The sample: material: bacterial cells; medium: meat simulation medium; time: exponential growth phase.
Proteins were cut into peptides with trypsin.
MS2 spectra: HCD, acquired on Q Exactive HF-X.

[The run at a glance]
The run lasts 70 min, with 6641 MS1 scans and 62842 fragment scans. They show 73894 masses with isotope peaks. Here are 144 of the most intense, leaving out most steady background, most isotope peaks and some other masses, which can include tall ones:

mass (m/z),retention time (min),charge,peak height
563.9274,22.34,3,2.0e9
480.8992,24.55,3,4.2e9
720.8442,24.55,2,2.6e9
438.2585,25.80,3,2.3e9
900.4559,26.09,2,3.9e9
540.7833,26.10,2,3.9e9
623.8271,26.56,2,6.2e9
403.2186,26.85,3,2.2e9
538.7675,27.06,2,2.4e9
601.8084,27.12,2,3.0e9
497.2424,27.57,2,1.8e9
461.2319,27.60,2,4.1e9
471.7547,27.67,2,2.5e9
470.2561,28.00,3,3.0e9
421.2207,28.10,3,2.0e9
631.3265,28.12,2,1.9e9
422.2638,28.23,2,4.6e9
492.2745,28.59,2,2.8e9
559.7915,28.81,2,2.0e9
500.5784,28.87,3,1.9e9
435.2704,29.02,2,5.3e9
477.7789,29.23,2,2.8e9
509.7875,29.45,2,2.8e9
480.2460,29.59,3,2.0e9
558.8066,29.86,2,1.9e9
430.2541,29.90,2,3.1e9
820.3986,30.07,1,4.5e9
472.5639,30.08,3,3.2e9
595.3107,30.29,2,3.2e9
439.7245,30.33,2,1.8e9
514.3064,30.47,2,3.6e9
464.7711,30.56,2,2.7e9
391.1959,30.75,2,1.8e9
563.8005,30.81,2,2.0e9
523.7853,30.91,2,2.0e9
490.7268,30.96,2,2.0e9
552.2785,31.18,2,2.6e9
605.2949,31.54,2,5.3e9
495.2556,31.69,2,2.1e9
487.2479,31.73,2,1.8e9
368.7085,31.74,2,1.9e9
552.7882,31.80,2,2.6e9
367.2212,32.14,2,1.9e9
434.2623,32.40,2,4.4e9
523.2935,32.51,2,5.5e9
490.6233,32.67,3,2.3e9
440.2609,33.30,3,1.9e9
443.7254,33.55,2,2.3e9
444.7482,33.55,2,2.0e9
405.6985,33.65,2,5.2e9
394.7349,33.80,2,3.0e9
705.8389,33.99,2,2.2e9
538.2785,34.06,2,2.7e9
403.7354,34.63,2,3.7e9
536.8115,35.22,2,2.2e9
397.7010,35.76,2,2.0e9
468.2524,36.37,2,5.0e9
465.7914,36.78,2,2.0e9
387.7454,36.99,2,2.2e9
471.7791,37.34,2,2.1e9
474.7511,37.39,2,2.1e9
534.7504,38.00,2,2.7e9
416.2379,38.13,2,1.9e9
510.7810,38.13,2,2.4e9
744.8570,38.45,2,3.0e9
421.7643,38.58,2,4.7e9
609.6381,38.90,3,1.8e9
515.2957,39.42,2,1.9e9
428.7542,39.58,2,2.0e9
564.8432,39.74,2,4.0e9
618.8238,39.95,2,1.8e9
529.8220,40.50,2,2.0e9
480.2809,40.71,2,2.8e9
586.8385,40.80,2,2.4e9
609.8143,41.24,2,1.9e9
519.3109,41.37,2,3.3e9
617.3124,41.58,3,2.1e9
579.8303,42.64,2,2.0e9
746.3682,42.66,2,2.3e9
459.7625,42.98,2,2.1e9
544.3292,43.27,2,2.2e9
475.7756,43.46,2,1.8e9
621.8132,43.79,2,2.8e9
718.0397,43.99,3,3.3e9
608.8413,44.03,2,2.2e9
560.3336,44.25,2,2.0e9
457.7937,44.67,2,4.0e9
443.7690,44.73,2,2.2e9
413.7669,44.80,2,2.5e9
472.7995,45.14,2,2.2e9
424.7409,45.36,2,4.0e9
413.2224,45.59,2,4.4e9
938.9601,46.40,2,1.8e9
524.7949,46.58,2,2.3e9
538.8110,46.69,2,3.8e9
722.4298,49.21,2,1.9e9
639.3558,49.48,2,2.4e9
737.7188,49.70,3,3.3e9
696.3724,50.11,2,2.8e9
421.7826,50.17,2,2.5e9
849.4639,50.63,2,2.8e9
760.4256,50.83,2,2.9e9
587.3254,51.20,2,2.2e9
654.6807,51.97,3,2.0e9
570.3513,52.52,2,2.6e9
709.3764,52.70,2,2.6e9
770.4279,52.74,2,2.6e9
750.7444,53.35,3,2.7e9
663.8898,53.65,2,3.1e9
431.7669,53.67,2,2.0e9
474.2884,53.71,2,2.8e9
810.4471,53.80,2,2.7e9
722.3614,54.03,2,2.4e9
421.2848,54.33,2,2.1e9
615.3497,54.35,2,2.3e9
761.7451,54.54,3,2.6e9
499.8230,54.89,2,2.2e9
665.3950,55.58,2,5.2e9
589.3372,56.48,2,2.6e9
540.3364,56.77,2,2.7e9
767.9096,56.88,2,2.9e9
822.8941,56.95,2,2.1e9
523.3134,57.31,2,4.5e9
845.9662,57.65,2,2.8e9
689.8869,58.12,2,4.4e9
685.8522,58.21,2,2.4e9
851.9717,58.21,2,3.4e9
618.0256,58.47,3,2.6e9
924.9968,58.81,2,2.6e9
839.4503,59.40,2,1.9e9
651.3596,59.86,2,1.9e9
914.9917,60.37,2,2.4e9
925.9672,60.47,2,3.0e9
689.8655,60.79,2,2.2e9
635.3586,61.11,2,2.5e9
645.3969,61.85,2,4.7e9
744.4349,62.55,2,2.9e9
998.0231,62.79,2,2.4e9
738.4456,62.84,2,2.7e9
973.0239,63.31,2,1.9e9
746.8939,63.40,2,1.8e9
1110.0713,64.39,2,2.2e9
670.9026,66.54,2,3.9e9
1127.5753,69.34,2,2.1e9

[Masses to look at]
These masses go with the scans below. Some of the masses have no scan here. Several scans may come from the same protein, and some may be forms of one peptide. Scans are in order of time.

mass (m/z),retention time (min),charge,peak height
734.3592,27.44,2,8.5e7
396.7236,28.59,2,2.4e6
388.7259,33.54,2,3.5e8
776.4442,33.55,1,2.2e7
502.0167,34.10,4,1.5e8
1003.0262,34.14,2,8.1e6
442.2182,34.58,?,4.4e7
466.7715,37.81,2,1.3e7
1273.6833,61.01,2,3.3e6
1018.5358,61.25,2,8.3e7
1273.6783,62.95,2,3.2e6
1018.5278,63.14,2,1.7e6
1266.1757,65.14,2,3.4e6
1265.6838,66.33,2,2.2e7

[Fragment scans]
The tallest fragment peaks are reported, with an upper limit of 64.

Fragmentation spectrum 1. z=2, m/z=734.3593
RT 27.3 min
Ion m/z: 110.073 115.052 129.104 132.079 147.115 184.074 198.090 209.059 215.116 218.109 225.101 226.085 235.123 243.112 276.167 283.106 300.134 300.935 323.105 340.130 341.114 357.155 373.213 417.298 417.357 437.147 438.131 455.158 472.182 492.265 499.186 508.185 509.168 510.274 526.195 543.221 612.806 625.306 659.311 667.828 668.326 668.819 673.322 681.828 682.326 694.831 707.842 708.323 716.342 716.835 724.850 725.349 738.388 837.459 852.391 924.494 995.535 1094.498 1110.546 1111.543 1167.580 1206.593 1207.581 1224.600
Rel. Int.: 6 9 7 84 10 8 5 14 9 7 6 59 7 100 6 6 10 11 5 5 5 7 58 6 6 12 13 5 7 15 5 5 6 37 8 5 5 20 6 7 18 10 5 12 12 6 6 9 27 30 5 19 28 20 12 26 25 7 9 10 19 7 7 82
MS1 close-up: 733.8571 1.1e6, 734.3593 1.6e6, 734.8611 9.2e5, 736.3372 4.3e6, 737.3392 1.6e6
Likeliest peptide: NQGGDASVIDHPEK with an M+1 precursor
Confidence: firm, 99%
Also possible: none in contention
Interpreted peaks: 110.07 [Imm-H]; 115.05 [internal GG]; 129.10 [y(1)-18]; 147.12 [y(1)]; 215.12 [a(2)]; 225.10 [b(2)-18]; 226.09 [b(2)-17]; 235.12 [internal HP]; 243.11 [b(2)]; 283.11 [b(3)-17]; 300.13 [b(3)]; 340.13 [b(4)-17]; 357.16 [b(4)]; 373.21 [y(3)]; 455.16 [b(5)-17]; 472.18 [b(5)]; 492.27 [y(4)-18]; 510.27 [y(4)]; 526.20 [b(6)-17]; 543.22 [b(6)]; 612.81 [y(12)^2+]; 625.31 [y(5)]; 667.83 [y(13)-18^2+]; 668.33 [y(13)-17^2+]; 724.85 [prec-18^2+]; 725.35 [prec-17^2+]; 738.39 [y(6)]; 837.46 [y(7)]; 924.49 [y(8)]; 995.54 [y(9)]; 1094.50 [b(11)]; 1110.55 [y(10)]; 1111.54 [y(10) M+1]; 1167.58 [y(11)]; 1206.59 [y(12)-18]; 1207.58 [y(12)-17]; 1224.60 [y(12)]

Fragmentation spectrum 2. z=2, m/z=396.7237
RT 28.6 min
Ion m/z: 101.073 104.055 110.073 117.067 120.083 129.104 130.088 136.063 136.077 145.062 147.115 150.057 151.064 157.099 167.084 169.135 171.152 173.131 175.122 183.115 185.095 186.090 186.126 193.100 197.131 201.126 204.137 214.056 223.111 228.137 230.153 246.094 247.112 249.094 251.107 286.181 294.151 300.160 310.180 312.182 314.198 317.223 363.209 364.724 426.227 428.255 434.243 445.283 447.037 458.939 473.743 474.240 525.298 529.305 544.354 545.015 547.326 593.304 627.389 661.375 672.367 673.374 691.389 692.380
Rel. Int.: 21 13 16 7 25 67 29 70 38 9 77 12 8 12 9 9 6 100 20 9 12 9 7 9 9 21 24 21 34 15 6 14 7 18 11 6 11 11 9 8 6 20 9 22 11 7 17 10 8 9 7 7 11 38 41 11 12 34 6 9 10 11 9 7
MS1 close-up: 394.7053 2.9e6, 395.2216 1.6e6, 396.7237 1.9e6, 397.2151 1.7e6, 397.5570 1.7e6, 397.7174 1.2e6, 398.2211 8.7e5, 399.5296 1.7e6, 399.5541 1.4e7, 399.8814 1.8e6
Likeliest peptide: TM(+15.99)VQIGK
Confidence: firm, 99%
Also possible: none in contention
Interpreted peaks: 101.07 [Imm-Q]; 104.06 [Imm-M]; 129.10 [y(1)-18]; 130.09 [y(1)-17]; 147.12 [y(1)]; 185.10 [b(2)-64]; 186.13 [y(2)-18]; 204.14 [y(2)]; 249.09 [b(2)]; 317.22 [y(3)]; 364.72 [prec-64^2+]; 428.26 [y(4)-17]; 445.28 [y(4)]; 544.35 [y(5)]; 627.39 [y(6)-64]; 691.39 [y(6)]

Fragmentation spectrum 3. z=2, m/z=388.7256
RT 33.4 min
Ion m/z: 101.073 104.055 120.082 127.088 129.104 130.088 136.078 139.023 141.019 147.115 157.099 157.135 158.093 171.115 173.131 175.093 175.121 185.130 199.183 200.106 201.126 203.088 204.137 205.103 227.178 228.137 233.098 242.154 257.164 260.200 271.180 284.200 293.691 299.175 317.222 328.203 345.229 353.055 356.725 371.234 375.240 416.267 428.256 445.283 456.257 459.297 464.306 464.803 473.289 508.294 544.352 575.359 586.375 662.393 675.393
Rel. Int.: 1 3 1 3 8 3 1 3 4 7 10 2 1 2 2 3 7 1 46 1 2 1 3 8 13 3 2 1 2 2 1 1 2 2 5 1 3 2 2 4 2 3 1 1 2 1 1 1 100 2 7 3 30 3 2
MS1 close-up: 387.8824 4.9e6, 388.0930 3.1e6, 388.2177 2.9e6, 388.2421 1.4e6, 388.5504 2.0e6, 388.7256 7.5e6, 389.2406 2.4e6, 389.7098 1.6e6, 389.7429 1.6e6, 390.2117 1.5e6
Compared with scan 2, the neutral mass is about 16.00 Da lighter. Shared peaks include scan 2's y(1), y(2), y(3), y(4) and y(5). Shifted by that mass: that scan's b(2) to 233.10, y(6) to 675.39.
Likeliest peptide: TMVQIGK
Confidence: good, 90%
Also possible: none in contention
Interpreted peaks: 101.07 [Imm-Q]; 104.06 [Imm-M]; 129.10 [y(1)-18]; 130.09 [y(1)-17]; 147.12 [y(1)]; 204.14 [y(2)]; 205.10 [a(2)]; 233.10 [b(2)]; 317.22 [y(3)]; 428.26 [y(4)-17]; 445.28 [y(4)]; 544.35 [y(5)]; 675.39 [y(6)]

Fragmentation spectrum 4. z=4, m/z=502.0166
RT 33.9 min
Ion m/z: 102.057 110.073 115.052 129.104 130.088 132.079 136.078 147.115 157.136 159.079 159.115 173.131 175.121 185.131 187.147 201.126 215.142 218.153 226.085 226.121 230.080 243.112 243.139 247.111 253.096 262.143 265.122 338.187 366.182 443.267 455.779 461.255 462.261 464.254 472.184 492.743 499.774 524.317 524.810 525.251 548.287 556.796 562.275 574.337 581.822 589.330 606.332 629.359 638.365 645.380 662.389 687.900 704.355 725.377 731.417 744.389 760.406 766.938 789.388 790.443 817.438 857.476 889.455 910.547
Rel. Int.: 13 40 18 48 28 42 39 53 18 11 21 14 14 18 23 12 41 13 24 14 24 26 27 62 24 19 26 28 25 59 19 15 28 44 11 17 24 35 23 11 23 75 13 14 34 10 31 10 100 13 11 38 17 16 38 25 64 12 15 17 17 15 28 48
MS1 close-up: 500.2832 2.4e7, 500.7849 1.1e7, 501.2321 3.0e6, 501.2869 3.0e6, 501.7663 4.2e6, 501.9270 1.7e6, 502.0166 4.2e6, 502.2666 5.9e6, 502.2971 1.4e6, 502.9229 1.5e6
Likeliest peptide: NQGGDASVIDHPEKLPQAK with an M+1 precursor
Confidence: firm, 99%
Also possible: none in contention
Interpreted peaks: 102.06 [Imm-E]; 110.07 [Imm-H]; 129.10 [y(1)-18]; 130.09 [y(1)-17]; 147.12 [y(1)]; 201.13 [y(2)-17]; 218.15 [y(2)]; 226.09 [b(2)-17]; 230.08 [internal GGD]; 243.11 [b(2)]; 366.18 [internal IDH]; 443.27 [y(4)]; 455.78 [y(8)^2+]; 472.18 [b(5)]; 581.82 [y(10)^2+]; 629.36 [y(11)-18^2+]; 638.37 [y(11)^2+]; 687.90 [y(12)^2+]; 731.42 [y(13)^2+]; 766.94 [y(14)^2+]; 910.55 [y(8)]

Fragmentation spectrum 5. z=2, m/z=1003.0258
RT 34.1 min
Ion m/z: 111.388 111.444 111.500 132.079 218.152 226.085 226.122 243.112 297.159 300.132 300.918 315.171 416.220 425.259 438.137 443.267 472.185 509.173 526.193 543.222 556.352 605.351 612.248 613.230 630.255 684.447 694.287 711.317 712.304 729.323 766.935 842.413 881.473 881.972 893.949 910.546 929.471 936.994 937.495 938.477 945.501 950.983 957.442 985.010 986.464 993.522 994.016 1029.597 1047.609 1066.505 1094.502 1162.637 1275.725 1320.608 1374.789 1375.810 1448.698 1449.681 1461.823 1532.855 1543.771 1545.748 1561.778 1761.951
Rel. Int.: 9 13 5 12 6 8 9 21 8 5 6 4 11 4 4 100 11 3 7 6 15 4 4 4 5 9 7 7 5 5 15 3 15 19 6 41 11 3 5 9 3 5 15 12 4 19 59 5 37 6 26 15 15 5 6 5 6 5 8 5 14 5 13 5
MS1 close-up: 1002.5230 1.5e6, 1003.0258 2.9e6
Likeliest peptide: NQGGDASVIDHPEKLPQAK with an M+1 precursor
Confidence: firm, 99%
Also possible: none in contention
Interpreted peaks: 218.15 [y(2)]; 226.09 [b(2)-17]; 226.12 [internal PQ]; 243.11 [b(2)]; 297.16 [internal PQA]; 300.13 [b(3)]; 425.26 [y(4)-18]; 443.27 [y(4)]; 472.19 [b(5)]; 526.19 [b(6)-17]; 543.22 [b(6)]; 556.35 [y(5)]; 612.25 [b(7)-18]; 613.23 [b(7)-17]; 630.26 [b(7)]; 684.45 [y(6)]; 711.32 [b(8)-18]; 712.30 [b(8)-17]; 729.32 [b(8)]; 766.94 [y(14)^2+]; 842.41 [b(9)]; 881.47 [y(17)^2+]; 881.97 [y(17)^2+ M+1]; 893.95 [b(17)^2+]; 910.55 [y(8)]; 929.47 [b(18)^2+]; 936.99 [y(18)-17^2+]; 937.50 [y(18)-17^2+ M+1]; 945.50 [y(18)^2+]; 957.44 [b(10)]; 993.52 [prec-18^2+]; 994.02 [prec-17^2+]; 1029.60 [y(9)-18]; 1047.61 [y(9)]; 1066.51 [a(11)]; 1094.50 [b(11)]; 1162.64 [y(10)]; 1275.73 [y(11)]; 1320.61 [b(13)]; 1374.79 [y(12)]; 1448.70 [b(14)]; 1461.82 [y(13)]; 1532.86 [y(14)]; 1543.77 [b(15)-18]; 1561.78 [b(15)]; 1761.95 [y(17)]

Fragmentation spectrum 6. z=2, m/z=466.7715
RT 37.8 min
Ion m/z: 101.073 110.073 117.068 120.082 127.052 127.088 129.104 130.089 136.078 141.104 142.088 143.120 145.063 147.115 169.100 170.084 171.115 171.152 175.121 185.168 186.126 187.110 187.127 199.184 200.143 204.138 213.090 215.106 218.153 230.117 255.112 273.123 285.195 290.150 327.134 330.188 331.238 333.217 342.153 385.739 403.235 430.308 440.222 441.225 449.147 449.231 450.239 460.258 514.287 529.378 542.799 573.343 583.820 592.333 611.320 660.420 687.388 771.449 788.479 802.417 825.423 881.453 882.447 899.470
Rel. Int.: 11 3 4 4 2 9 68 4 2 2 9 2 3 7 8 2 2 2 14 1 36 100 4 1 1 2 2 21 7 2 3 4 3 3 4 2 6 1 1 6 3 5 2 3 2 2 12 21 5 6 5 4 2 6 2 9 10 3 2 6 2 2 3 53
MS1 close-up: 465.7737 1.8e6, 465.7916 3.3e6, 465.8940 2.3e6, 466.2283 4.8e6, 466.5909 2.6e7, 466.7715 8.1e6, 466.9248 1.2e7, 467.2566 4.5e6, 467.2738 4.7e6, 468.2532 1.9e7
Likeliest peptide: GSQMVVLAK
Confidence: good, 90%
Also possible: none in contention
Interpreted peaks: 101.07 [Imm-Q]; 117.07 [a(2)]; 127.05 [b(2)-18]; 129.10 [y(1)-18]; 130.09 [y(1)-17]; 145.06 [b(2)]; 147.12 [y(1)]; 200.14 [y(2)-18]; 218.15 [y(2)]; 255.11 [b(3)-18]; 273.12 [b(3)]; 331.24 [y(3)]; 430.31 [y(4)]; 529.38 [y(5)]; 660.42 [y(6)]; 771.45 [y(7)-17]; 788.48 [y(7)]

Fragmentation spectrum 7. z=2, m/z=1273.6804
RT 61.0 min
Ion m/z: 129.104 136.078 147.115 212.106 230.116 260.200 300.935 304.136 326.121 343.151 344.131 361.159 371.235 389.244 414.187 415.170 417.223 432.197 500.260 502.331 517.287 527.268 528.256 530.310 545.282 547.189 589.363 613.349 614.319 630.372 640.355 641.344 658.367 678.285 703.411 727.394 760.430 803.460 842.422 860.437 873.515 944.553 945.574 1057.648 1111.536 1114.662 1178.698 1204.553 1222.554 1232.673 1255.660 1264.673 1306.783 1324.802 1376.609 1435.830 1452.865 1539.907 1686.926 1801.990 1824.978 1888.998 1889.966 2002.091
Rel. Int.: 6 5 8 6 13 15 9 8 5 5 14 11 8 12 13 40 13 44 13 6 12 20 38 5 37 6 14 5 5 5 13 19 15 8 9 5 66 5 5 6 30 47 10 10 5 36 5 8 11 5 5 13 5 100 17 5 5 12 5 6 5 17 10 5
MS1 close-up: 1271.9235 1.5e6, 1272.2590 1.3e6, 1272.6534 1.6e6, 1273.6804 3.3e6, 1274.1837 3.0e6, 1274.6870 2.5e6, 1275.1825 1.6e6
Likeliest peptide: QTMAIISDM(+15.99)SQPLGLAIGNSLEIK
Confidence: firm, 99%
Also possible: none in contention
Interpreted peaks: 129.10 [y(1)-18]; 147.12 [y(1)]; 212.11 [b(2)-18]; 230.12 [b(2)]; 260.20 [y(2)]; 304.14 [internal TMA]; 343.15 [b(3)-18]; 344.13 [b(3)-17]; 361.16 [b(3)]; 371.24 [y(3)-18]; 389.24 [y(3)]; 414.19 [b(4)-18]; 415.17 [b(4)-17]; 417.22 [internal TMAI]; 432.20 [b(4)]; 502.33 [y(4)]; 517.29 [a(5)]; 527.27 [b(5)-18]; 528.26 [b(5)-17]; 545.28 [b(5)]; 589.36 [y(5)]; 630.37 [a(6)]; 640.36 [b(6)-18]; 641.34 [b(6)-17]; 658.37 [b(6)]; 703.41 [y(6)]; 727.39 [b(7)-18]; 760.43 [y(7)]; 842.42 [b(8)-18]; 860.44 [b(8)]; 873.52 [y(8)]; 944.55 [y(9)]; 1057.65 [y(10)]; 1114.66 [y(11)]; 1204.55 [b(11)-18]; 1222.55 [b(11)]; 1264.67 [prec-18^2+]; 1306.78 [y(13)-18]; 1324.80 [y(13)]; 1435.83 [y(14)-17]; 1452.87 [y(14)]; 1539.91 [y(15)]; 1686.93 [y(16)]; 1889.00 [y(18)]; 2002.09 [y(19)]

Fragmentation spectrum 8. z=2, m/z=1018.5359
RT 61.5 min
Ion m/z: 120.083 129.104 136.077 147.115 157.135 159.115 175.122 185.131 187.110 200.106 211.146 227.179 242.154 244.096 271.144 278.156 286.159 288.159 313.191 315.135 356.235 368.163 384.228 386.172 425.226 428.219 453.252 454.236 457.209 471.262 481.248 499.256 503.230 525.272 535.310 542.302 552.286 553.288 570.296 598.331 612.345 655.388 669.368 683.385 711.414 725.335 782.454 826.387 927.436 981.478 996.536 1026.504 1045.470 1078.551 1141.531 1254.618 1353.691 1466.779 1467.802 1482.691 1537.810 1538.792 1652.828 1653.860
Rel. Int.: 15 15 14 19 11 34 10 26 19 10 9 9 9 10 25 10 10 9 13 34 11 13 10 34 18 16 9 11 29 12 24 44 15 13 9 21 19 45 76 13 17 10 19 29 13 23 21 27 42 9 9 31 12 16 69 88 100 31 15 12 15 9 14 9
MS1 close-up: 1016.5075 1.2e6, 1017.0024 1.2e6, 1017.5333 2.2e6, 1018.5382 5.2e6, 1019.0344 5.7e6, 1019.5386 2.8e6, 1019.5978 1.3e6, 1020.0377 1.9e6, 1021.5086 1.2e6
Likeliest peptide: IAAGADAIVLDVTTGDGAFMK
Confidence: firm, 99%
Also possible: none in contention
Interpreted peaks: 120.08 [Imm-F]; 129.10 [y(1)-18]; 147.12 [y(1)]; 157.14 [a(2)]; 185.13 [b(2)]; 200.11 [internal AAG]; 244.10 [internal GAD]; 271.14 [internal AAGA]; 278.16 [y(2)]; 313.19 [b(4)]; 315.14 [internal AGAD]; 356.24 [a(5)]; 384.23 [b(5)]; 425.23 [y(3)]; 471.26 [a(6)]; 481.25 [b(6)-18]; 499.26 [b(6)]; 542.30 [a(7)]; 552.29 [b(7)-18]; 553.29 [y(5)]; 570.30 [b(7)]; 655.39 [a(8)]; 683.39 [b(8)]; 725.34 [y(7)]; 782.45 [b(9)]; 826.39 [y(8)]; 927.44 [y(9)]; 1026.50 [y(10)]; 1141.53 [y(11)]; 1254.62 [y(12)]; 1353.69 [y(13)]; 1466.78 [y(14)]; 1537.81 [y(15)]; 1652.83 [y(16)]

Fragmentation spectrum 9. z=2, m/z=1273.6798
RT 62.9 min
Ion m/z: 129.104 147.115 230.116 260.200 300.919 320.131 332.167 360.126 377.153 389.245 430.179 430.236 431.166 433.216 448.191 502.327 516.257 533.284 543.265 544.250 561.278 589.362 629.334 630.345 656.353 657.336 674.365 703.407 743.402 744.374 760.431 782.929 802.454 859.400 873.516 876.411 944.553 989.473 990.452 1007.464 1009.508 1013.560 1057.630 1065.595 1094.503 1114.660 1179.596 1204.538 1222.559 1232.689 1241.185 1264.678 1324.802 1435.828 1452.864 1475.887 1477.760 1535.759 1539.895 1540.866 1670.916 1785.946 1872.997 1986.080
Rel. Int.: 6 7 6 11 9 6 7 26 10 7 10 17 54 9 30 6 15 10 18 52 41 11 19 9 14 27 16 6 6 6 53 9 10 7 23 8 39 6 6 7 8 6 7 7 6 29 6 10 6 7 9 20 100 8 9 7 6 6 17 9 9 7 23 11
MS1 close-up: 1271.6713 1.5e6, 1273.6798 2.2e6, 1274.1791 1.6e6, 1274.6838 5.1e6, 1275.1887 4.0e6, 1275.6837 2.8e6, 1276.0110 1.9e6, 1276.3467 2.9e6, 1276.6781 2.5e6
The same precursor as scan 7, but 2 min later. A modification may sit on another residue here, which would move the fragments between the two sites. Recurring here: scan 7's y(7), y(8), y(9), y(10), y(11), y(13), y(14) and y(15).
Likeliest peptide: QTM(+15.99)AIISDMSQPLGLAIGNSLEIK
Confidence: firm, 99%
Also possible: none in contention
Interpreted peaks: 129.10 [y(1)-18]; 147.12 [y(1)]; 230.12 [b(2)]; 260.20 [y(2)]; 320.13 [internal TM(+15.99)A]; 332.17 [internal M(+15.99)AI]; 360.13 [b(3)-17]; 377.15 [b(3)]; 389.25 [y(3)]; 430.18 [b(4)-18]; 431.17 [b(4)-17]; 433.22 [internal TM(+15.99)AI]; 448.19 [b(4)]; 502.33 [y(4)]; 533.28 [a(5)]; 543.27 [b(5)-18]; 544.25 [b(5)-17]; 561.28 [b(5)]; 589.36 [y(5)]; 656.35 [b(6)-18]; 657.34 [b(6)-17]; 674.37 [b(6)]; 703.41 [y(6)]; 743.40 [y(7)-17]; 744.37 [b(7)-17]; 760.43 [y(7)]; 859.40 [b(8)-17]; 873.52 [y(8)]; 944.55 [y(9)]; 1007.46 [b(9)]; 1057.63 [y(10)]; 1094.50 [b(10)]; 1114.66 [y(11)]; 1204.54 [b(11)-18]; 1222.56 [b(11)]; 1264.68 [prec-18^2+]; 1324.80 [y(13)]; 1435.83 [y(14)-17]; 1452.86 [y(14)]; 1539.90 [y(15)]; 1873.00 [y(18)]; 1986.08 [y(19)]

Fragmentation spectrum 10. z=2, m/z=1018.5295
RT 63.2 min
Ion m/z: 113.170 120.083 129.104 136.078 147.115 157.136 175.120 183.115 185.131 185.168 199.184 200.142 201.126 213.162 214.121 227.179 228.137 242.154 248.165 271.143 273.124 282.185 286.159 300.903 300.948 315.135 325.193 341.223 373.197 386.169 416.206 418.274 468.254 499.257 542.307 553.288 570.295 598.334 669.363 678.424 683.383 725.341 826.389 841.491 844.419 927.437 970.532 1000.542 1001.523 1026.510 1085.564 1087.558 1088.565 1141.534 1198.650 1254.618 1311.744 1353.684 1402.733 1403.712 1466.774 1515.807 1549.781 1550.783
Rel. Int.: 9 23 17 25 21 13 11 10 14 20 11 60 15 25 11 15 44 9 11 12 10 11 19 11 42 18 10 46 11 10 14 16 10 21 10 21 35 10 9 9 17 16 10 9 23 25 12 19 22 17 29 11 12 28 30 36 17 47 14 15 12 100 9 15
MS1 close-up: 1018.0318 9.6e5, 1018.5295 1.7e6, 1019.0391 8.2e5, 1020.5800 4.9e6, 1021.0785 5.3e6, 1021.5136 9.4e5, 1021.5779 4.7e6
Same precursor as scan 8, but 2 min later. Shared peaks include scan 8's y(7), y(8), y(9), y(10), y(11), y(12), y(13) and y(14).
Likeliest peptide: IAAGADAIVLDVTTGDGAFMK
Confidence: good, 90%
Also possible: none in contention
Interpreted peaks: 120.08 [Imm-F]; 129.10 [y(1)-18]; 147.12 [y(1)]; 157.14 [a(2)]; 185.13 [b(2)]; 271.14 [internal AAGA]; 315.14 [internal AGAD]; 499.26 [b(6)]; 553.29 [y(5)]; 570.30 [b(7)]; 683.38 [b(8)]; 725.34 [y(7)]; 826.39 [y(8)]; 927.44 [y(9)]; 1026.51 [y(10)]; 1141.53 [y(11)]; 1254.62 [y(12)]; 1311.74 [b(14)]; 1353.68 [y(13)]; 1466.77 [y(14)]

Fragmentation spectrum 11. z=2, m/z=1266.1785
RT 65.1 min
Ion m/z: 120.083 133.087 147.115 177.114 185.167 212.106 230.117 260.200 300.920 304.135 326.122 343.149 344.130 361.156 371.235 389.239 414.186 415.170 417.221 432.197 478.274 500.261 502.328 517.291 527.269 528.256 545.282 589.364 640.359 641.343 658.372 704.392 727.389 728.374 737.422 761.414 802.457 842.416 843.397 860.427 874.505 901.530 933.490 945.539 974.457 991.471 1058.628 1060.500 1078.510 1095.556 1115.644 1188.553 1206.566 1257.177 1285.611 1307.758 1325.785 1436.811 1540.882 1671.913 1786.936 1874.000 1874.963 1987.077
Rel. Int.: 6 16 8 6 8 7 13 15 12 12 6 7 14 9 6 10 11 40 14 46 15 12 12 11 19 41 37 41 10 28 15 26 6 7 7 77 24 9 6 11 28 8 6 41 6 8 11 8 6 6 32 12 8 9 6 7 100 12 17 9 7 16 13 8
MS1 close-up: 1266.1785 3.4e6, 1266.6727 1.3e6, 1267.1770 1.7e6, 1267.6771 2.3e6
Compared with scan 9, the neutral mass is about 15.00 Da lighter. Shared peaks include that scan's b(2), y(1), y(2), y(3), y(4) and y(5).
Likeliest peptide: QTMAIISDMSQPLGLAIGN(+0.98)SLEIK
Confidence: firm, 99%
Also possible: none in contention
Interpreted peaks: 147.12 [y(1)]; 212.11 [b(2)-18]; 230.12 [b(2)]; 260.20 [y(2)]; 304.14 [internal TMA]; 343.15 [b(3)-18]; 344.13 [b(3)-17]; 361.16 [b(3)]; 371.24 [y(3)-18]; 389.24 [y(3)]; 414.19 [b(4)-18]; 415.17 [b(4)-17]; 417.22 [internal TMAI]; 432.20 [b(4)]; 502.33 [y(4)]; 517.29 [a(5)]; 527.27 [b(5)-18]; 528.26 [b(5)-17]; 545.28 [b(5)]; 589.36 [y(5)]; 640.36 [b(6)-18]; 641.34 [b(6)-17]; 658.37 [b(6)]; 704.39 [y(6)]; 727.39 [b(7)-18]; 728.37 [b(7)-17]; 761.41 [y(7)]; 842.42 [b(8)-18]; 843.40 [b(8)-17]; 860.43 [b(8)]; 874.51 [y(8)]; 945.54 [y(9)]; 974.46 [b(9)-17]; 991.47 [b(9)]; 1058.63 [y(10)]; 1060.50 [b(10)-18]; 1078.51 [b(10)]; 1115.64 [y(11)]; 1188.55 [b(11)-18]; 1206.57 [b(11)]; 1257.18 [prec-18^2+]; 1285.61 [b(12)-18]; 1307.76 [y(13)-18]; 1325.79 [y(13)]; 1436.81 [y(14)-17]; 1540.88 [y(15)]; 1671.91 [y(16)]; 1786.94 [y(17)]; 1874.00 [y(18)]; 1987.08 [y(19)]

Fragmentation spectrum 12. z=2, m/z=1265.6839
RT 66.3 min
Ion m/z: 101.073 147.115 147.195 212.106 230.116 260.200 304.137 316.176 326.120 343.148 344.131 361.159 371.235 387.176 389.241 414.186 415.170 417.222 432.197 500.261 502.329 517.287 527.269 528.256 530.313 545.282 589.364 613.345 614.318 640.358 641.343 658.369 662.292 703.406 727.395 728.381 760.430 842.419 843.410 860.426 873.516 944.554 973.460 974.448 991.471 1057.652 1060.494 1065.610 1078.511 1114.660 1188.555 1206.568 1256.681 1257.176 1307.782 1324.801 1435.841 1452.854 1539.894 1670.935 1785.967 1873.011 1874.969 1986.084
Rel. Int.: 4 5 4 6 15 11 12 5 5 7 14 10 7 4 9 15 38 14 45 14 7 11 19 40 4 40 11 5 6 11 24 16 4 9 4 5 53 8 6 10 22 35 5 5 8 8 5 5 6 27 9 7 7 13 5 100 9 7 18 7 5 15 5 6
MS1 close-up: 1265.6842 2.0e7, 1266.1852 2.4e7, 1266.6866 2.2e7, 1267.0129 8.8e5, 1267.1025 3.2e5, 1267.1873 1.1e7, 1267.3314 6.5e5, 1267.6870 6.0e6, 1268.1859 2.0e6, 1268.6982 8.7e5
Against scan 11, this peptide measures about 0.99 Da lighter. Shared peaks include scan 11's b(9), b(10), b(11), y(1), y(2), y(3), y(4) and y(5). Moved by the same mass: that scan's y(6) to 703.41, y(7) to 760.43, y(8) to 873.52, y(9) to 944.55, y(11) to 1114.66.
Likeliest peptide: QTMAIISDMSQPLGLAIGNSLEIK
Confidence: firm, 99%
Also possible: none in contention
Interpreted peaks: 101.07 [a(1)]; 147.12 [y(1)]; 212.11 [b(2)-18]; 230.12 [b(2)]; 260.20 [y(2)]; 304.14 [internal TMA]; 343.15 [b(3)-18]; 344.13 [b(3)-17]; 361.16 [b(3)]; 371.24 [y(3)-18]; 389.24 [y(3)]; 414.19 [b(4)-18]; 415.17 [b(4)-17]; 417.22 [internal TMAI]; 432.20 [b(4)]; 502.33 [y(4)]; 517.29 [a(5)]; 527.27 [b(5)-18]; 528.26 [b(5)-17]; 545.28 [b(5)]; 589.36 [y(5)]; 640.36 [b(6)-18]; 641.34 [b(6)-17]; 658.37 [b(6)]; 703.41 [y(6)]; 727.40 [b(7)-18]; 728.38 [b(7)-17]; 760.43 [y(7)]; 842.42 [b(8)-18]; 843.41 [b(8)-17]; 860.43 [b(8)]; 873.52 [y(8)]; 944.55 [y(9)]; 973.46 [b(9)-18]; 974.45 [b(9)-17]; 991.47 [b(9)]; 1060.49 [b(10)-18]; 1078.51 [b(10)]; 1114.66 [y(11)]; 1188.56 [b(11)-18]; 1206.57 [b(11)]; 1256.68 [prec-18^2+]; 1257.18 [prec-17^2+]; 1307.78 [y(13)-17]; 1324.80 [y(13)]; 1435.84 [y(14)-17]; 1452.85 [y(14)]; 1539.89 [y(15)]; 1670.94 [y(16)]; 1785.97 [y(17)]; 1873.01 [y(18)]; 1986.08 [y(19)]

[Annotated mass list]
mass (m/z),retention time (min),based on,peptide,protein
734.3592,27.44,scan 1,NQGGDASVIDHPEK with an M+1 precursor,Pyrimidine-nucleoside phosphorylase (A0AAW9JZE4)
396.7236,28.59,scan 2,TM(+15.99)VQIGK,Pyrimidine-nucleoside phosphorylase (A0AAW9JZE4)
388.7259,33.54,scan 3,TMVQIGK,Pyrimidine-nucleoside phosphorylase (A0AAW9JZE4)
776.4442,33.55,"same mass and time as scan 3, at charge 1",TMVQIGK,Pyrimidine-nucleoside phosphorylase (A0AAW9JZE4)
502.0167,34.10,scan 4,NQGGDASVIDHPEKLPQAK with an M+1 precursor,Pyrimidine-nucleoside phosphorylase (A0AAW9JZE4)
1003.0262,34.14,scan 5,NQGGDASVIDHPEKLPQAK with an M+1 precursor,Pyrimidine-nucleoside phosphorylase (A0AAW9JZE4)
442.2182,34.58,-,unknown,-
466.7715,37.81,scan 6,GSQMVVLAK,Pyrimidine-nucleoside phosphorylase (A0AAW9JZE4)
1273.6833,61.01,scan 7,QTMAIISDM(+15.99)SQPLGLAIGNSLEIK,Pyrimidine-nucleoside phosphorylase (A0AAW9JZE4)
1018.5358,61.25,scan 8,IAAGADAIVLDVTTGDGAFMK,Pyrimidine-nucleoside phosphorylase (A0AAW9JZE4)
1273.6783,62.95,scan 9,QTM(+15.99)AIISDMSQPLGLAIGNSLEIK,Pyrimidine-nucleoside phosphorylase (A0AAW9JZE4)
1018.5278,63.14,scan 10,IAAGADAIVLDVTTGDGAFMK,Pyrimidine-nucleoside phosphorylase (A0AAW9JZE4)
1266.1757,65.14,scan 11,QTMAIISDMSQPLGLAIGN(+0.98)SLEIK,Pyrimidine-nucleoside phosphorylase (A0AAW9JZE4)
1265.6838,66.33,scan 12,QTMAIISDMSQPLGLAIGNSLEIK,Pyrimidine-nucleoside phosphorylase (A0AAW9JZE4)

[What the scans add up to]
- Scans 1, 2, 3, 4, 5, 6, 7, 8, 9, 10, 11 and 12: 6 peptides of Pyrimidine-nucleoside phosphorylase (RAK27_09365, A0AAW9JZE4). These scans cover residues 189-209, 220-226, 231-254, 276-284 and 315-333 of its 433 residues.